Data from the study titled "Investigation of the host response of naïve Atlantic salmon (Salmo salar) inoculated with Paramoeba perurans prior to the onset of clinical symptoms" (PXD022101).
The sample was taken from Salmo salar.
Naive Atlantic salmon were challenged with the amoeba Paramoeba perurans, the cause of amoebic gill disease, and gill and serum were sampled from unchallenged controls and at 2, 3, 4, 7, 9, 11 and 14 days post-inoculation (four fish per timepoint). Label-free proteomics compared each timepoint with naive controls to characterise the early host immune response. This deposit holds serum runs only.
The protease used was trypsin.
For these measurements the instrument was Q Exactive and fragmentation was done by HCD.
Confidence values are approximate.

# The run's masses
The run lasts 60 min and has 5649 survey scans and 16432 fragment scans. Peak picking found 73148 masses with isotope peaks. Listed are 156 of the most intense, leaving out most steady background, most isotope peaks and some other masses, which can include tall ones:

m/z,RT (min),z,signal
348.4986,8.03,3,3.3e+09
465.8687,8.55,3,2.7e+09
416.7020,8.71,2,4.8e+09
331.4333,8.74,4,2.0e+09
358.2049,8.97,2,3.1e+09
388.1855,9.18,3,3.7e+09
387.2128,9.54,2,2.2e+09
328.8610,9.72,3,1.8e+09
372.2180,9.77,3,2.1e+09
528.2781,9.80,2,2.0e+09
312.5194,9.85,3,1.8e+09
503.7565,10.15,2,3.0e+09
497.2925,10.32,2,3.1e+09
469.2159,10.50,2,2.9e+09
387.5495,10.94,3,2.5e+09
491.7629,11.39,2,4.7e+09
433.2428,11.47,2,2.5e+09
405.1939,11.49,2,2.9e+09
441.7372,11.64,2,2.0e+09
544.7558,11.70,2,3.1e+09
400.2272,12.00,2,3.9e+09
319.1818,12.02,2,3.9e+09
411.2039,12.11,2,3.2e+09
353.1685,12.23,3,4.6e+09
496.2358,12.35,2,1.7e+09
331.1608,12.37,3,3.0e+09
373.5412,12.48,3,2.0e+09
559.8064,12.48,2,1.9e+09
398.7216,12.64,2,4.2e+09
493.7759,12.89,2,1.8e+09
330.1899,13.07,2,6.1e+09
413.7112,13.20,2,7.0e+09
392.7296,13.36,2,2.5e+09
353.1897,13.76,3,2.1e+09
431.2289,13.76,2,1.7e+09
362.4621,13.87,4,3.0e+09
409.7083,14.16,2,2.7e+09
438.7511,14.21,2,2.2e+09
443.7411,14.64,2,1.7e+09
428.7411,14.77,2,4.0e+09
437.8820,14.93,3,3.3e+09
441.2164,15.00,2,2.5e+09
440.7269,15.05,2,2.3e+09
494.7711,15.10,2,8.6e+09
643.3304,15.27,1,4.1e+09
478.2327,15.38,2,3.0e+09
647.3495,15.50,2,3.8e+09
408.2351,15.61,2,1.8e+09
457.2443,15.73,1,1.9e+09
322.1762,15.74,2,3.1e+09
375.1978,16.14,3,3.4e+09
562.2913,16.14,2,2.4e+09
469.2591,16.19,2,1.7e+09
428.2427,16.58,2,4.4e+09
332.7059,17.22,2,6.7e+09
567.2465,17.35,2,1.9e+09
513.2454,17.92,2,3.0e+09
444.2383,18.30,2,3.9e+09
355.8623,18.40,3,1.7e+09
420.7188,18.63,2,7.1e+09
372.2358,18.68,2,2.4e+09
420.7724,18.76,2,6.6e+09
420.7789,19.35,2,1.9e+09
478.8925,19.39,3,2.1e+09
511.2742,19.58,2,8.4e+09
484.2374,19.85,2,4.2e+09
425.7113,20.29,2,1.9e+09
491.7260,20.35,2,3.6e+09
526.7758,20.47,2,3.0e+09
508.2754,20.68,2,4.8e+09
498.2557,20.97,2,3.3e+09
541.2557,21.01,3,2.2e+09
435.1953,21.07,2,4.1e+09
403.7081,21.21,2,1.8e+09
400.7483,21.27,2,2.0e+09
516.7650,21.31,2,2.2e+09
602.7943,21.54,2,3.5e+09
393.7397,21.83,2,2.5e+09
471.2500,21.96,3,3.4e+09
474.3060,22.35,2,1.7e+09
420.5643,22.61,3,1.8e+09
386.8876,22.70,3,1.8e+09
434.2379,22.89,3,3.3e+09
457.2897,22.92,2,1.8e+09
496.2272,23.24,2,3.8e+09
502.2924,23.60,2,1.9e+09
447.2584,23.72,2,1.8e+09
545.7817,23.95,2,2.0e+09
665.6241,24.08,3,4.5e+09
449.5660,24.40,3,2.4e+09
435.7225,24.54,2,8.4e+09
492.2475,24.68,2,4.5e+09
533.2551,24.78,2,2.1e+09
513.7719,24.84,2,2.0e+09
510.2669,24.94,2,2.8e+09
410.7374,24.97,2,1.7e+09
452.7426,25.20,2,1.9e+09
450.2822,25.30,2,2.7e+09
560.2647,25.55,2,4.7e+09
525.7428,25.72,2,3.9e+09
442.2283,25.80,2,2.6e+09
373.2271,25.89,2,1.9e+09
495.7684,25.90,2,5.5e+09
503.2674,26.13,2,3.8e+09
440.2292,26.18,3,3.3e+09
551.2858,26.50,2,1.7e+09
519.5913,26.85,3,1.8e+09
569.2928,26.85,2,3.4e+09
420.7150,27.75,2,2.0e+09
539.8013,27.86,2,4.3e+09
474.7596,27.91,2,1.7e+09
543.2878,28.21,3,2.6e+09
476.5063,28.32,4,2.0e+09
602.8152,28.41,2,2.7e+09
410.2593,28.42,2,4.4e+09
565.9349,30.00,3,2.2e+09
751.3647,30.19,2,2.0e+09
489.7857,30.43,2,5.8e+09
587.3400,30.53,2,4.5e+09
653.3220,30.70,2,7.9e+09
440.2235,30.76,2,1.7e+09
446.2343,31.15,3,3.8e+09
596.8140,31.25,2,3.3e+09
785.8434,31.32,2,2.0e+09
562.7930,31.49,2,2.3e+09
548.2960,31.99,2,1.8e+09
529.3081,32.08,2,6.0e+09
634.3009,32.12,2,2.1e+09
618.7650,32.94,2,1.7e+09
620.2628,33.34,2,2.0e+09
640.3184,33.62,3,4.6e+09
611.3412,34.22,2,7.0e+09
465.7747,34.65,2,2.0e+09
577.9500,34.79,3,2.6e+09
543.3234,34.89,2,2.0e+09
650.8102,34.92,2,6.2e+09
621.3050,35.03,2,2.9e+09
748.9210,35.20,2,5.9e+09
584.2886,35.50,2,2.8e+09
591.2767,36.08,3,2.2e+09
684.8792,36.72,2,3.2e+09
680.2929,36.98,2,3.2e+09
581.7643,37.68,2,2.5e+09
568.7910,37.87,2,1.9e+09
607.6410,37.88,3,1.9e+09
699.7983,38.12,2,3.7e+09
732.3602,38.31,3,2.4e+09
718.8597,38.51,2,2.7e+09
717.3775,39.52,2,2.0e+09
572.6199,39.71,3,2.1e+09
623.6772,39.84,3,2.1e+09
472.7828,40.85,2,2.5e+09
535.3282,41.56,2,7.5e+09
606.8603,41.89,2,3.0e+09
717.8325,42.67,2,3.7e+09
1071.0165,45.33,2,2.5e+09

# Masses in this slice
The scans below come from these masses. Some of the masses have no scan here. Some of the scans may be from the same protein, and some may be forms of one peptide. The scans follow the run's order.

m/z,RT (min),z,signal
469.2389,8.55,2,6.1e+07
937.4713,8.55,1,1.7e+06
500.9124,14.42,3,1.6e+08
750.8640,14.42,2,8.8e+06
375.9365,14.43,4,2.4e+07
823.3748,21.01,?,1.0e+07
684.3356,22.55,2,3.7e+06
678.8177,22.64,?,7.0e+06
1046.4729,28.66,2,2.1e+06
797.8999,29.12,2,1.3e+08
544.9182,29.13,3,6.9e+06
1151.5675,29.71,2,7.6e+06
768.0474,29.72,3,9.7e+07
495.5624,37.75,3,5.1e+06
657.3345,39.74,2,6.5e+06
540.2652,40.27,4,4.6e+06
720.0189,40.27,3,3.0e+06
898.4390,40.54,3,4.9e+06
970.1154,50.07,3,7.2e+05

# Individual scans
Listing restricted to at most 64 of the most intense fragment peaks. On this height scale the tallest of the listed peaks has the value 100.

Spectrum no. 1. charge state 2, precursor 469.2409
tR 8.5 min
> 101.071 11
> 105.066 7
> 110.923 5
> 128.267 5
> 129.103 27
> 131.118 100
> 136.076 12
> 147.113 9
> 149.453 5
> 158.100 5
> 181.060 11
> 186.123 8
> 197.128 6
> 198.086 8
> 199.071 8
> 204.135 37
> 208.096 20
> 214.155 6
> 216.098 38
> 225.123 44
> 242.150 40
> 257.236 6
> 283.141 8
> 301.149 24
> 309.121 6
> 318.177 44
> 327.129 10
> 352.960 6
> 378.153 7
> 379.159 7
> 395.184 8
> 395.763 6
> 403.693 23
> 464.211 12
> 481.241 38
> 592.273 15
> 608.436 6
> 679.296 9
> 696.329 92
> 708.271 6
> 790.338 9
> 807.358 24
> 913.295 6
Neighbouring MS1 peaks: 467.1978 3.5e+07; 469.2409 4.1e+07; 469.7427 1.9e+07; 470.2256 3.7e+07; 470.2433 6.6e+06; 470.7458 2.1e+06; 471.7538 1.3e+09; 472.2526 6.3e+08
Fragment annotation:
Imm-Q	101.071
y1-H2O	129.103
Imm-Y	136.076
y1	147.113
y2-H2O	186.123
int(QS-H2O)	198.086
y2	204.135
a2	214.155
int(QS)	216.098
b2-NH3	225.123
b2	242.150
y3-NH3	301.149
y3	318.177
int(SQY)	379.159
y7-H2O^2	403.693
y4-NH3	464.211
y4	481.241
y5-NH3	592.273
y6	696.329
y7-NH3	807.358
Proposed peptide: LQSQYNGK
P(correct): 98%
Lower-ranked matches: none
From: Alpha-2-macroglobulin isoform X2 (LOC106612536, A0ABM3FAW6)

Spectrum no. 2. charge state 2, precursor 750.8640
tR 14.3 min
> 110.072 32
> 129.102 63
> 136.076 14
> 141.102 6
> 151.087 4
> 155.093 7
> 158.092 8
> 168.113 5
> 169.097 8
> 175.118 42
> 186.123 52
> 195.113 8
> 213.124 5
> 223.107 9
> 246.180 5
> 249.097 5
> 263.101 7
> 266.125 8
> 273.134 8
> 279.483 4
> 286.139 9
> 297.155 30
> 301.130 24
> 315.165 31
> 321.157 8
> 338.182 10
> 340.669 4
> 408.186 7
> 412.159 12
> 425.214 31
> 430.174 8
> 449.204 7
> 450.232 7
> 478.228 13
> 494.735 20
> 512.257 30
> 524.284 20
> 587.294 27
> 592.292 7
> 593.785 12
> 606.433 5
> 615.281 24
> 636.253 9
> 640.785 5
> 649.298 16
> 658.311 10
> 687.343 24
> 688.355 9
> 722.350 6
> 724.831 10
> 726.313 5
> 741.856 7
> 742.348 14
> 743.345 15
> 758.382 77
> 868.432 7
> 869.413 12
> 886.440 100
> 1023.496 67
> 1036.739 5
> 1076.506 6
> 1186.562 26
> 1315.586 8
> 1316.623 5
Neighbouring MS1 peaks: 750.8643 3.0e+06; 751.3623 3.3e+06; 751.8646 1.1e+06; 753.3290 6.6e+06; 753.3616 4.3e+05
Fragment annotation:
Imm-H	110.072
Imm-Y	136.076
y1-NH3	158.092
b2-H2O	168.113
b2-NH3	169.097
y1	175.118
b2	186.123
int(HQ)	266.125
int(YH-CO)	273.134
b3-H2O	297.155
int(YH)	301.130
b3	315.165
y2-NH3	321.157
y2	338.182
y3-NH3	408.186
int(EYH-H2O)	412.159
y3	425.214
int(EYH)	430.174
a4	450.232
b4	478.228
y8^2	512.257
y4	524.284
a5	587.294
y9^2	593.785
b5	615.281
y10-H2O^2	649.298
y10^2	658.311
y5	687.343
y11^2	722.350
b6-NH3	726.313
p-H2O^2	741.856
p-NH3^2	742.348
b6	743.345
y6	758.382
y7-H2O	868.432
y7-NH3	869.413
y7	886.440
y8	1023.496
b9	1076.506
y9	1186.562
Proposed peptide: GKEYHQAYVSYR
P(correct): 99%
Lower-ranked matches: none
From: Alpha-2-macroglobulin isoform X2 (LOC106612536, A0ABM3FAW6)

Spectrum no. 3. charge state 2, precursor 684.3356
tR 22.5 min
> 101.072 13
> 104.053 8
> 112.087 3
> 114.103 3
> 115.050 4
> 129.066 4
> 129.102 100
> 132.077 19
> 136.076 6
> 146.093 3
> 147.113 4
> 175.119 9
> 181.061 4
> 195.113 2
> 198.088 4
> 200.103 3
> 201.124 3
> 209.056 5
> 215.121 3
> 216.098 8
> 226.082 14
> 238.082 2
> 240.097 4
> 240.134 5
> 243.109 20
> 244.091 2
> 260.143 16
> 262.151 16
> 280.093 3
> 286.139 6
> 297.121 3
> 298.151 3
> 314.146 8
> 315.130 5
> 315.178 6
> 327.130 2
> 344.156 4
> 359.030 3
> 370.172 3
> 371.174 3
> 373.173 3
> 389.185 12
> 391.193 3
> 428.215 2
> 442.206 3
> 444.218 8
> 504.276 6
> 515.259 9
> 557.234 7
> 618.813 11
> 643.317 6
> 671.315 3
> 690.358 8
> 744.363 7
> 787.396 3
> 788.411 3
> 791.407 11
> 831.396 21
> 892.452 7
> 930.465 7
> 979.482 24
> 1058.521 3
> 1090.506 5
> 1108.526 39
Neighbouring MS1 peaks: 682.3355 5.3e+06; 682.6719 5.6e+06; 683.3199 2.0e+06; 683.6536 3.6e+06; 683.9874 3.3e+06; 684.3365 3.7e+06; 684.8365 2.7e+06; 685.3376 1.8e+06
Fragment annotation:
Imm-M	104.053
Imm-R-NH3	112.087
y1	175.119
b2	260.143
y2	262.151
b3-H2O	371.174
b3	389.185
y3	391.193
y4	504.276
y10^2	618.813
y5	690.358
y6	791.407
y7	892.452
y8	979.482
y9-H2O	1090.506
y9	1108.526
Proposed peptide: MKESTTWLESR
P(correct): 99%
Lower-ranked matches: none
From: Alpha-2-macroglobulin isoform X2 (LOC106612536, A0ABM3FAW6)

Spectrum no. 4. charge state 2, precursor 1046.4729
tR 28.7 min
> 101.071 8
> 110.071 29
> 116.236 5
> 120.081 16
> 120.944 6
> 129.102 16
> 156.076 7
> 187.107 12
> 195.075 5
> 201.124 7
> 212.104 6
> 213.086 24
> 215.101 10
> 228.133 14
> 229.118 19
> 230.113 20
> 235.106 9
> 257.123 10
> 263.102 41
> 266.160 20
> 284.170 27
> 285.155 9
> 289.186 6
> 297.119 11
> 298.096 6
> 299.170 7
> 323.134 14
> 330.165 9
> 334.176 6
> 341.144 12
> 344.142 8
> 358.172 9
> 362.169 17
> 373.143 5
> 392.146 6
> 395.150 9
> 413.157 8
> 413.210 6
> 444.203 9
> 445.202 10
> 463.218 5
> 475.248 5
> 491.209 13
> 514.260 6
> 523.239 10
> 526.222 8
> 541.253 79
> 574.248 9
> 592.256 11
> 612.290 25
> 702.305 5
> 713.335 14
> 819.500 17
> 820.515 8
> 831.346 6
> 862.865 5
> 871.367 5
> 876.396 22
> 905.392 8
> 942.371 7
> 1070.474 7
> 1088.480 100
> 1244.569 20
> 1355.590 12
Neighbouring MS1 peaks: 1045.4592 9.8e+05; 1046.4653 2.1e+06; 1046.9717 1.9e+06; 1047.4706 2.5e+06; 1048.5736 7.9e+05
Fragment annotation:
Imm-Q	101.071
Imm-H	110.071
Imm-F	120.081
y1-H2O	129.102
int(DV-CO)	187.107
int(VE-CO)	201.124
int(TQ-H2O)	212.104
int(PD)	213.086
int(DV)	215.101
int(VE)	229.118
int(TQ)	230.113
a2	235.106
int(QQ)	257.123
b2	263.102
y2-H2O	266.160
y2	284.170
int(QGV)	285.155
int(C[Carbamidomethyl]H)	298.096
int(VET)	330.165
a3	334.176
int(DVE)	344.142
int(TQQ)	358.172
b3	362.169
int(PC[Carbamidomethyl]H)	395.150
int(QQGV)	413.210
y3	444.203
a4	463.218
b4	491.209
y4-H2O	523.239
y4	541.253
b5-H2O	574.248
b5	592.256
y5	612.290
b6-H2O	702.305
y6	713.335
b7-NH3	831.346
y7	876.396
b8	905.392
y9-H2O	1070.474
y9	1088.480
y11	1244.569
y12-NH3	1355.590
Proposed peptide: FDVETQQGVPDYTAPC[Carbamidomethyl]HK
P(correct): 99%
Lower-ranked matches: none
From: Alpha-2-macroglobulin isoform X2 (LOC106612536, A0ABM3FAW6)

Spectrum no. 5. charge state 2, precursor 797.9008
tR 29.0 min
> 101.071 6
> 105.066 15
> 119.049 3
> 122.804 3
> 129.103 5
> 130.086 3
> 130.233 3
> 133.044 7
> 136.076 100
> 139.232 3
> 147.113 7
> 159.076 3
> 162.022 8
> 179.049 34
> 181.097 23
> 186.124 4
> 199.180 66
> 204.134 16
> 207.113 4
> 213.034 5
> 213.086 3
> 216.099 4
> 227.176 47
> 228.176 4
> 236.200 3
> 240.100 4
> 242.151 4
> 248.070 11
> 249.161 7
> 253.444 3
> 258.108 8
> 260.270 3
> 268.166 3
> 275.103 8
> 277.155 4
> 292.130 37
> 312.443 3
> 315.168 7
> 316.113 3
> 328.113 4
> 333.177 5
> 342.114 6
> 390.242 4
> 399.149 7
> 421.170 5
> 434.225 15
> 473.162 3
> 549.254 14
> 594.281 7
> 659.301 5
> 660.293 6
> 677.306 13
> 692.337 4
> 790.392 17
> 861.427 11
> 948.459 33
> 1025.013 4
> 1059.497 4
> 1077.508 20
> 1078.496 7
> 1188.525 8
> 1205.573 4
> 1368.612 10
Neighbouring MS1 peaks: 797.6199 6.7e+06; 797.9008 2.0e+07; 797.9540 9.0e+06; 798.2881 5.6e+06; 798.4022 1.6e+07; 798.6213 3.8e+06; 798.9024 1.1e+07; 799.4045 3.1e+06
Fragment annotation:
Imm-Q	101.071
y1-H2O	129.103
y1-NH3	130.086
Imm-Y	136.076
y1	147.113
int(SA)	159.076
y2-H2O	186.124
a2	199.180
y2	204.134
b2	227.176
b2 M+1	228.176
int(QE-H2O)	240.100
int(LQ)	242.151
int(LY-CO)	249.161
int(QE)	258.108
int(LY)	277.155
int(YQ)	292.130
y3-H2O	315.168
y3	333.177
b3	390.242
int(YQE)	421.170
y4	434.225
y5	549.254
y11-H2O^2	594.281
y6-H2O	659.301
y6-NH3	660.293
y6	677.306
y7	790.392
y8	861.427
y9	948.459
y10-H2O	1059.497
y10	1077.508
y11-NH3	1188.525
y11	1205.573
y12	1368.612
Proposed peptide: LLYQESALQDTEGK
P(correct): 99%
Lower-ranked matches: none
From: Alpha-2-macroglobulin isoform X2 (LOC106612536, A0ABM3FAW6)

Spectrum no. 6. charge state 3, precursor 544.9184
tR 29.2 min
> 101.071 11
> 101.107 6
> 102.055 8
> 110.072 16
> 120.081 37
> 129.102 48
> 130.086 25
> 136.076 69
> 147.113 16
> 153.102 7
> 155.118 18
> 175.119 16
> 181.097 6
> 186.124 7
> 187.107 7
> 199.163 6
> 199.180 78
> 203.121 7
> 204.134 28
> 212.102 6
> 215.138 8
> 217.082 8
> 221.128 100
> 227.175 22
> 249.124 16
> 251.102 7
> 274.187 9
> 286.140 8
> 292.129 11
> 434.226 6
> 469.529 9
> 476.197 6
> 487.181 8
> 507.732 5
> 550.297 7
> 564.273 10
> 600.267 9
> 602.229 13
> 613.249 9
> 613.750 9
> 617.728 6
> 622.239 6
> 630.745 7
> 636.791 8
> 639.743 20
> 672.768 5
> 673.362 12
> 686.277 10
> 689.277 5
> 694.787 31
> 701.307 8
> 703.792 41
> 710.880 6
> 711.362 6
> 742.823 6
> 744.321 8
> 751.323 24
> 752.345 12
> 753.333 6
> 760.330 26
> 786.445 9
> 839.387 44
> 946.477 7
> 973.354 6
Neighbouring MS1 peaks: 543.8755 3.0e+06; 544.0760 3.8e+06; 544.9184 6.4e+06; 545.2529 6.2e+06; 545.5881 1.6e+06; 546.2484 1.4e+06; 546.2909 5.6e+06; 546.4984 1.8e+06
Fragment annotation:
Imm-Q	101.071
Imm-K	101.107
Imm-E	102.055
y1-H2O	129.102
y1-NH3	130.086
Imm-Y	136.076
y1	147.113
y2-H2O	186.124
y2-NH3	187.107
a2	199.180
y2	204.134
b2	227.175
y4	434.226
y12^3	469.529
y11-H2O^2	613.249
y11-NH3^2	613.750
y12-H2O^2	694.787
y12^2	703.792
y13-H2O^2	751.323
y13^2	760.330
Proposed peptide: LLYQESALQDTEGK plus a calcium ion in place of two protons (+37.947 Da), site not determined
P(correct): 40%
Lower-ranked matches: none
From: Alpha-2-macroglobulin isoform X2 (LOC106612536, A0ABM3FAW6), if the peptide is right

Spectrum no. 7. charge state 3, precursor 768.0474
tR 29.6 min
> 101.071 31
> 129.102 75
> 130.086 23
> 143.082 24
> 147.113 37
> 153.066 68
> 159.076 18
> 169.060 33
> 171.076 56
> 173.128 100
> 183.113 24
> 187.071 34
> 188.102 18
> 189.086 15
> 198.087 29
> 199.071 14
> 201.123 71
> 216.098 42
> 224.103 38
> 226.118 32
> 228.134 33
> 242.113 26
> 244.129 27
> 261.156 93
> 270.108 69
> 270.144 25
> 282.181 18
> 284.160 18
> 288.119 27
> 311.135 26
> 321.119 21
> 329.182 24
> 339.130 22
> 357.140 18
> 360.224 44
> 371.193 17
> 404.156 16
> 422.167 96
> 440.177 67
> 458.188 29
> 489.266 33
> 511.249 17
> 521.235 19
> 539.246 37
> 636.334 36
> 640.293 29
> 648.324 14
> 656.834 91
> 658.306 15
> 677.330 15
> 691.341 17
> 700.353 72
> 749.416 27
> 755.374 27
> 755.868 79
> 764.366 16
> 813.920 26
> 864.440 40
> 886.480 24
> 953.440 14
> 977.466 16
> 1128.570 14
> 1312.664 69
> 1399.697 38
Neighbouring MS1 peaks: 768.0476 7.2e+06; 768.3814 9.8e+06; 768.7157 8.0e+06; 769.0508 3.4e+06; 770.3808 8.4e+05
Fragment annotation:
Imm-Q	101.071
y1-H2O	129.102
y1-NH3	130.086
y1	147.113
a2	159.076
b2-H2O	169.060
int(TS-H2O)	171.076
int(TV-CO)	173.128
int(TV-H2O)	183.113
b2	187.071
int(QS-CO)	188.102
int(TS)	189.086
int(QS-H2O)	198.087
int(TV)	201.123
int(QS)	216.098
int(PSG-H2O)	224.103
int(VQ)	228.134
int(PSG)	242.113
y2-NH3	244.129
y2	261.156
b3-H2O	270.108
b3	288.119
int(TVQ)	329.182
b4-H2O	357.140
y3	360.224
b5-H2O	458.188
y4	489.266
y5	636.334
y12-NH3^2	648.324
y12^2	656.834
b7-H2O	658.306
y13-H2O^2	691.341
y13^2	700.353
y6	749.416
y14-H2O^2	755.374
y14-NH3^2	755.868
y15^2	813.920
y16^2	864.440
y7	886.480
y10	1128.570
y12	1312.664
y13	1399.697
Proposed peptide: EGTSTVTVQSPSGGQHLFEVNK
P(correct): 99%
Lower-ranked matches: none
From: Alpha-2-macroglobulin isoform X2 (LOC106612536, A0ABM3FAW6)

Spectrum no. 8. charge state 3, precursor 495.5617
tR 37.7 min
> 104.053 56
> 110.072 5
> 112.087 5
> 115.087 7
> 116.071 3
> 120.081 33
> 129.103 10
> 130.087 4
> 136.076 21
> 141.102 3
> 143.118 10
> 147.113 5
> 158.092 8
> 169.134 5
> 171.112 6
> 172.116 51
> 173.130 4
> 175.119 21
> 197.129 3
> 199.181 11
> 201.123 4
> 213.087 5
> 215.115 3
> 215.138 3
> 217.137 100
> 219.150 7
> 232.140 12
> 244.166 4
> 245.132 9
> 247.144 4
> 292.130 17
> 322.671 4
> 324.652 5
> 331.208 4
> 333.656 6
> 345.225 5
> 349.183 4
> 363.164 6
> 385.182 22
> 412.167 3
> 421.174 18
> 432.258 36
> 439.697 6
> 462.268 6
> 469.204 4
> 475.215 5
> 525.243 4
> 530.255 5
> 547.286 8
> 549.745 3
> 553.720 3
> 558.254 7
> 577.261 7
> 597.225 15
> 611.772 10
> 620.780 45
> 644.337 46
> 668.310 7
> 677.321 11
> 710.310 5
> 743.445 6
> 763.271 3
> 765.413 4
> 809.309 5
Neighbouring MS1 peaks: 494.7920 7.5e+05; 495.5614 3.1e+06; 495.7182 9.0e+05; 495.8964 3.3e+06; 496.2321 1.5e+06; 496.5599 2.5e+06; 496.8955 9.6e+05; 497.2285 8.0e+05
Fragment annotation:
Imm-M	104.053
Imm-R-NH3	112.087
Imm-F	120.081
int(LG-CO)	143.118
y1-NH3	158.092
int(LG)	171.112
int(LS-CO)	173.130
y1	175.119
int(LS)	201.123
int(PD)	213.087
y2-NH3	215.115
a2	217.137
y2	232.140
b2	245.132
int(SGF)	292.130
y6^2	322.671
y3	345.225
int(SGFA)	363.164
y11^3	385.182
y4	432.258
y8^2	439.697
y9^2	475.215
y5-NH3	530.255
y5	547.286
y11^2	577.261
y12-H2O^2	611.772
y12^2	620.780
y6	644.337
y13-H2O^2	668.310
y13^2	677.321
Proposed peptide: MLSGFAPDPDSLGR with a sodium ion in place of a proton (+21.982 Da); the site is not settled
P(correct): 90%
Lower-ranked matches: none
From: Alpha-2-macroglobulin isoform X2 (LOC106612536, A0ABM3FAW6)

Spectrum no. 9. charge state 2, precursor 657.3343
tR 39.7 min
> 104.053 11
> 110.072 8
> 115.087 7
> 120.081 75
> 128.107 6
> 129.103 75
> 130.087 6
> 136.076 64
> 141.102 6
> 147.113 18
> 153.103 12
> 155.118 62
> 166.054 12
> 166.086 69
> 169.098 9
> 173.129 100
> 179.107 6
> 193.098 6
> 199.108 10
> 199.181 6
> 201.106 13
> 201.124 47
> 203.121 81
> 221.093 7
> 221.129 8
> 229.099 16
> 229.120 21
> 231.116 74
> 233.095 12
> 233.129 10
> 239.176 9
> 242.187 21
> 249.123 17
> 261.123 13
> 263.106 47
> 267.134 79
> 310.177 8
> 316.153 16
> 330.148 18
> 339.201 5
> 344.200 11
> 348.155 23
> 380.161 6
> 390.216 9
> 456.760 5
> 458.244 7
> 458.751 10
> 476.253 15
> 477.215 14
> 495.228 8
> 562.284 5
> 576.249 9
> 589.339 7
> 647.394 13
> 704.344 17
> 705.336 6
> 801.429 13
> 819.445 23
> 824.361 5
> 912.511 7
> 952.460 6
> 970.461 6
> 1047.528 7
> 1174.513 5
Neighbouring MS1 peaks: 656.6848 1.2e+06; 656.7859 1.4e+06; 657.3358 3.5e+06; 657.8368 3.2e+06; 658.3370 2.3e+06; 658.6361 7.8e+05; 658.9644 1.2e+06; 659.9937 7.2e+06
Fragment annotation:
Imm-M	104.053
Imm-F	120.081
Imm-Y	136.076
y1	166.086
int(PM-CO)	201.106
a2	203.121
int(PM)	229.099
b2	231.116
int(MT)	233.095
int(PY-CO)	233.129
int(IK)	242.187
y2-H2O	249.123
int(PY)	261.123
y2	267.134
int(PMT)	330.148
b3	344.200
int(PYS)	348.155
y3-H2O	380.161
b8^2	458.751
int(KPYS)	476.253
y4-H2O	477.215
y4	495.228
int(PYSPM)	576.249
b7-H2O	801.429
b7	819.445
y7-H2O	824.361
y8-H2O	952.460
Proposed peptide: VMIKPYSPMTF
P(correct): 99%
Lower-ranked matches: none
From: Alpha-2-macroglobulin isoform X2 (LOC106612536, A0ABM3FAW6)

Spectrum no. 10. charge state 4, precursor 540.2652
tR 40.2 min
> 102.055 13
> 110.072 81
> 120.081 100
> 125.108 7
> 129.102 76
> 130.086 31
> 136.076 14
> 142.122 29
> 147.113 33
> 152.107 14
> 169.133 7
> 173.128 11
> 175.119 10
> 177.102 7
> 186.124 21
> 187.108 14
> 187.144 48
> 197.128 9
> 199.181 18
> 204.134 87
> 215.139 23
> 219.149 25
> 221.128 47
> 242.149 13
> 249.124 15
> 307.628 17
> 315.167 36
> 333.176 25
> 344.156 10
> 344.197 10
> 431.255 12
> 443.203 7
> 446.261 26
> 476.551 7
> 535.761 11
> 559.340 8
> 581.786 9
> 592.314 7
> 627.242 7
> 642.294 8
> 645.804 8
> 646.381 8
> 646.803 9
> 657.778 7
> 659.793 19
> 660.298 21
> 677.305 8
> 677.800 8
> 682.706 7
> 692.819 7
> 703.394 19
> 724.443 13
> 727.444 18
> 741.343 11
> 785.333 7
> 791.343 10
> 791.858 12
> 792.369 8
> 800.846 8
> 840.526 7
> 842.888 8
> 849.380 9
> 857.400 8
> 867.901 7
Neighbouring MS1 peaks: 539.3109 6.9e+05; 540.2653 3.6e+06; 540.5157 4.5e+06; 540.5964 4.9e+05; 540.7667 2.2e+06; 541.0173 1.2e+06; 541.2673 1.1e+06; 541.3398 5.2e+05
Fragment annotation:
Imm-E	102.055
Imm-H	110.072
Imm-F	120.081
y1-H2O	129.102
y1-NH3	130.086
Imm-Y	136.076
y1	147.113
y2-H2O	186.124
y2-NH3	187.108
a2	187.144
b2-H2O	197.128
y2	204.134
b2	215.139
int(TF-CO)	221.128
int(TF)	249.124
y3-H2O	315.167
y3	333.176
b3-H2O	344.197
y4	446.261
p-H2O^4	535.761
y5	559.340
y11^2	642.294
y6	646.381
y12^2	692.819
y7	703.394
y13^2	741.343
b14-H2O^2	791.343
y15^2	849.380
Proposed peptide: LTFVDTPTIYEHGSIIEGK with a calcium ion in place of two protons (+37.947 Da); the site is not settled
P(correct): 90%
Lower-ranked matches: none
From: Alpha-2-macroglobulin isoform X2 (LOC106612536, A0ABM3FAW6)

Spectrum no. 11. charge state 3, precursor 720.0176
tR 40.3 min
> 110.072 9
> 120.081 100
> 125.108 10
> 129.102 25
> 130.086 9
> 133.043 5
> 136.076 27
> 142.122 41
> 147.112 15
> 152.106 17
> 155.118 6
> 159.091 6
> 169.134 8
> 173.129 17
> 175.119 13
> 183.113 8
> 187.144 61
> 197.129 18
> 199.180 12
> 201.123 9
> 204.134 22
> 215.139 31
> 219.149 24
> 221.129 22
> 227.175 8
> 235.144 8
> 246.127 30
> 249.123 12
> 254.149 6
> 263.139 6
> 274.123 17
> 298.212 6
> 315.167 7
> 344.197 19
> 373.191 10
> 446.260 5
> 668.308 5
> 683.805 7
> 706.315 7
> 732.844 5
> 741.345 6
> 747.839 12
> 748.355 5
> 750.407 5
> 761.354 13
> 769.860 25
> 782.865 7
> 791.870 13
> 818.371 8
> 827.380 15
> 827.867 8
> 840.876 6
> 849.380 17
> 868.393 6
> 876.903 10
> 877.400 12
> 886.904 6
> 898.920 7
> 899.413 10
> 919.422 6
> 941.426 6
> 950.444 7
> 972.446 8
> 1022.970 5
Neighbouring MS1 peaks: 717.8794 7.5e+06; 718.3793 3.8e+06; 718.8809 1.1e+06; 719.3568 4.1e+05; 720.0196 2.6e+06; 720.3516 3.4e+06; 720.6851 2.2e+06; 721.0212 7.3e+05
Fragment annotation:
Imm-H	110.072
Imm-F	120.081
y1-H2O	129.102
y1-NH3	130.086
Imm-Y	136.076
y1	147.112
int(SI-CO)	173.129
int(SI-H2O)	183.113
a2	187.144
b2-H2O	197.129
int(II-CO)	199.180
int(SI)	201.123
y2	204.134
b2	215.139
int(TF-CO)	221.129
int(II)	227.175
int(TF)	249.123
b3-H2O	344.197
y13-NH3^2	732.844
y7	741.345
y14-H2O^2	782.865
y14^2	791.870
y15-NH3^2	840.876
y15^2	849.380
y16^2	898.920
y17^2	972.446
y18^2	1022.970
Proposed peptide: LTFVDTPTIYEHGSIIEGK plus a calcium ion in place of two protons (+37.947 Da), site not determined
P(correct): 40%
Lower-ranked matches: none
From: Alpha-2-macroglobulin isoform X2 (LOC106612536, A0ABM3FAW6), if the peptide is right

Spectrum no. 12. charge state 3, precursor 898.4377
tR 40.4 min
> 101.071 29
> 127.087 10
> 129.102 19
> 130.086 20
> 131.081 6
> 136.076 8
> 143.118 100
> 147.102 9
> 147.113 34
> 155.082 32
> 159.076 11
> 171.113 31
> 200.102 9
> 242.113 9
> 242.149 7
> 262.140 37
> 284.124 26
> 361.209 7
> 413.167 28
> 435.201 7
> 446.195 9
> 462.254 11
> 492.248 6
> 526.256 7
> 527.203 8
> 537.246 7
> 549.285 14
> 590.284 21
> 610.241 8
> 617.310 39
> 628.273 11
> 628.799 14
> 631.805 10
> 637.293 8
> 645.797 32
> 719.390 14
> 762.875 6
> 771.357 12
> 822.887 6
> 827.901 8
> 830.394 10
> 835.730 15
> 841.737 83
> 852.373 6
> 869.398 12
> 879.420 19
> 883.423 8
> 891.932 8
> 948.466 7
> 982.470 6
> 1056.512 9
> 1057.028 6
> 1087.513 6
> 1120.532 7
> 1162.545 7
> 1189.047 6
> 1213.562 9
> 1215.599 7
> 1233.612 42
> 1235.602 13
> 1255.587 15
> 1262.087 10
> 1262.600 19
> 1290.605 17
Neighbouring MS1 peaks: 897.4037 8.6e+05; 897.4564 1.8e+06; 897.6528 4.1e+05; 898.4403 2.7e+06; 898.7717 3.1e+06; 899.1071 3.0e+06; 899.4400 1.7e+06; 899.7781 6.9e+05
Fragment annotation: none made
Proposed peptide: no reliable match

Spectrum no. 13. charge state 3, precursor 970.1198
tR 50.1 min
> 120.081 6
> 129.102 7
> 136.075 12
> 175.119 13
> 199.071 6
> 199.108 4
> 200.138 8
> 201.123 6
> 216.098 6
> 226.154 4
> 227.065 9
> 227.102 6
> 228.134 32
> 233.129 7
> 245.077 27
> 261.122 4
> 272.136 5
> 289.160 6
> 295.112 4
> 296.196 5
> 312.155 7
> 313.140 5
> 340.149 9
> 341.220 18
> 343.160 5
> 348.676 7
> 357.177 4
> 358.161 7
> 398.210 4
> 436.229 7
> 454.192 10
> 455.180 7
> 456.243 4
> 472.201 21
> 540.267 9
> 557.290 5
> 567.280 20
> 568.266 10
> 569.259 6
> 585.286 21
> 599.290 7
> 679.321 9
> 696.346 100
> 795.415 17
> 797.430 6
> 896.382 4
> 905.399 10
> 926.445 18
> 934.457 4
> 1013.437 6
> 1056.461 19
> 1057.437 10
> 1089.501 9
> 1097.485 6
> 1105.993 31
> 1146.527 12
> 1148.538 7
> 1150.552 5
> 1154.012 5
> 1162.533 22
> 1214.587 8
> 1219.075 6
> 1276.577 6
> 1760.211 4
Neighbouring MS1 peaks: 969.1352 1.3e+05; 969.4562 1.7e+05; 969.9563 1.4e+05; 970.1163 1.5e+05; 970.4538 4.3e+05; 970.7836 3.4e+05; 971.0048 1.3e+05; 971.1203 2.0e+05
Fragment annotation:
Imm-F	120.081
Imm-Y	136.075
y1	175.119
int(TP)	199.108
int(IN-CO)	200.138
int(NT)	216.098
b2-H2O	227.065
int(IN)	228.134
int(PY-CO)	233.129
b2	245.077
int(PY)	261.122
y2-NH3	272.136
y2	289.160
int(YM)	295.112
b3-H2O	340.149
int(INL)	341.220
int(DIN)	343.160
y5^2	348.676
b3	358.161
y6^2	398.210
y3	436.229
b4-H2O	454.192
b4-NH3	455.180
int(DINL)	456.243
b4	472.201
a5	557.290
b5-H2O	567.280
b5-NH3	568.266
b5	585.286
y4	599.290
y5-NH3	679.321
y5	696.346
y6	795.415
b7	797.430
y15-H2O^2	896.382
y15^2	905.399
y7	926.445
y18^2	1056.461
y8	1089.501
y19-NH3^2	1097.485
y19^2	1105.993
y9	1146.527
y20-NH3^2	1154.012
y20^2	1162.533
y21^2	1219.075
Proposed peptide: EDINLIVSNTPEAENTGYMVPYFNR and a sodium ion in place of a proton (+21.982 Da), position not fixed by the fragments
P(correct): 90%
Lower-ranked matches: none
From: Alpha-2-macroglobulin isoform X2 (LOC106612536, A0ABM3FAW6)

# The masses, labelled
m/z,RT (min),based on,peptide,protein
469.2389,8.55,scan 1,LQSQYNGK,Alpha-2-macroglobulin isoform X2 (A0ABM3FAW6)
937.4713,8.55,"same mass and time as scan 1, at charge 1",LQSQYNGK,Alpha-2-macroglobulin isoform X2 (A0ABM3FAW6)
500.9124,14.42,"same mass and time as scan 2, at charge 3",GKEYHQAYVSYR,Alpha-2-macroglobulin isoform X2 (A0ABM3FAW6)
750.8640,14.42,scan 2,GKEYHQAYVSYR,Alpha-2-macroglobulin isoform X2 (A0ABM3FAW6)
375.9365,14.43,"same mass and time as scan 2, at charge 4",GKEYHQAYVSYR,Alpha-2-macroglobulin isoform X2 (A0ABM3FAW6)
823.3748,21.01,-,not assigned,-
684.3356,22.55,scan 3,MKESTTWLESR,Alpha-2-macroglobulin isoform X2 (A0ABM3FAW6)
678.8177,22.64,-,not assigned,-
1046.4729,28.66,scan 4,FDVETQQGVPDYTAPC[Carbamidomethyl]HK,Alpha-2-macroglobulin isoform X2 (A0ABM3FAW6)
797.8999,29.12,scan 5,LLYQESALQDTEGK,Alpha-2-macroglobulin isoform X2 (A0ABM3FAW6)
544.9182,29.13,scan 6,"LLYQESALQDTEGK, carrying a calcium ion in place of two protons (+37.947 Da) at an undetermined site (only a guess)","Alpha-2-macroglobulin isoform X2 (A0ABM3FAW6), if the peptide is right"
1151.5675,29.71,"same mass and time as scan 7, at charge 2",EGTSTVTVQSPSGGQHLFEVNK,Alpha-2-macroglobulin isoform X2 (A0ABM3FAW6)
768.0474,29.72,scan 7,EGTSTVTVQSPSGGQHLFEVNK,Alpha-2-macroglobulin isoform X2 (A0ABM3FAW6)
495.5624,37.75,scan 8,"MLSGFAPDPDSLGR plus a sodium ion in place of a proton (+21.982 Da), site not determined",Alpha-2-macroglobulin isoform X2 (A0ABM3FAW6)
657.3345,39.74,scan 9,VMIKPYSPMTF,Alpha-2-macroglobulin isoform X2 (A0ABM3FAW6)
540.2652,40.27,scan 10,"LTFVDTPTIYEHGSIIEGK, carrying a calcium ion in place of two protons (+37.947 Da) at an undetermined site",Alpha-2-macroglobulin isoform X2 (A0ABM3FAW6)
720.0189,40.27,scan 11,"LTFVDTPTIYEHGSIIEGK and a calcium ion in place of two protons (+37.947 Da), position not fixed by the fragments (only a guess)","Alpha-2-macroglobulin isoform X2 (A0ABM3FAW6), if the peptide is right"
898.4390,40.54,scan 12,not assigned,-
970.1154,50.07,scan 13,EDINLIVSNTPEAENTGYMVPYFNR with a sodium ion in place of a proton (+21.982 Da); the site is not settled,Alpha-2-macroglobulin isoform X2 (A0ABM3FAW6)

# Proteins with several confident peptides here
- Scans 1, 2, 3, 4, 5, 7, 8, 9, 10 and 13: 10 peptides of Alpha-2-macroglobulin isoform X2 (LOC106612536, A0ABM3FAW6). These scans cover residues 118-128, 279-296, 359-377, 429-453, 706-717, 1076-1086, 1268-1289, 1293-1306, 1359-1366 and 1379-1392 of its 1463 residues. Scans 6 and 11 may belong here too.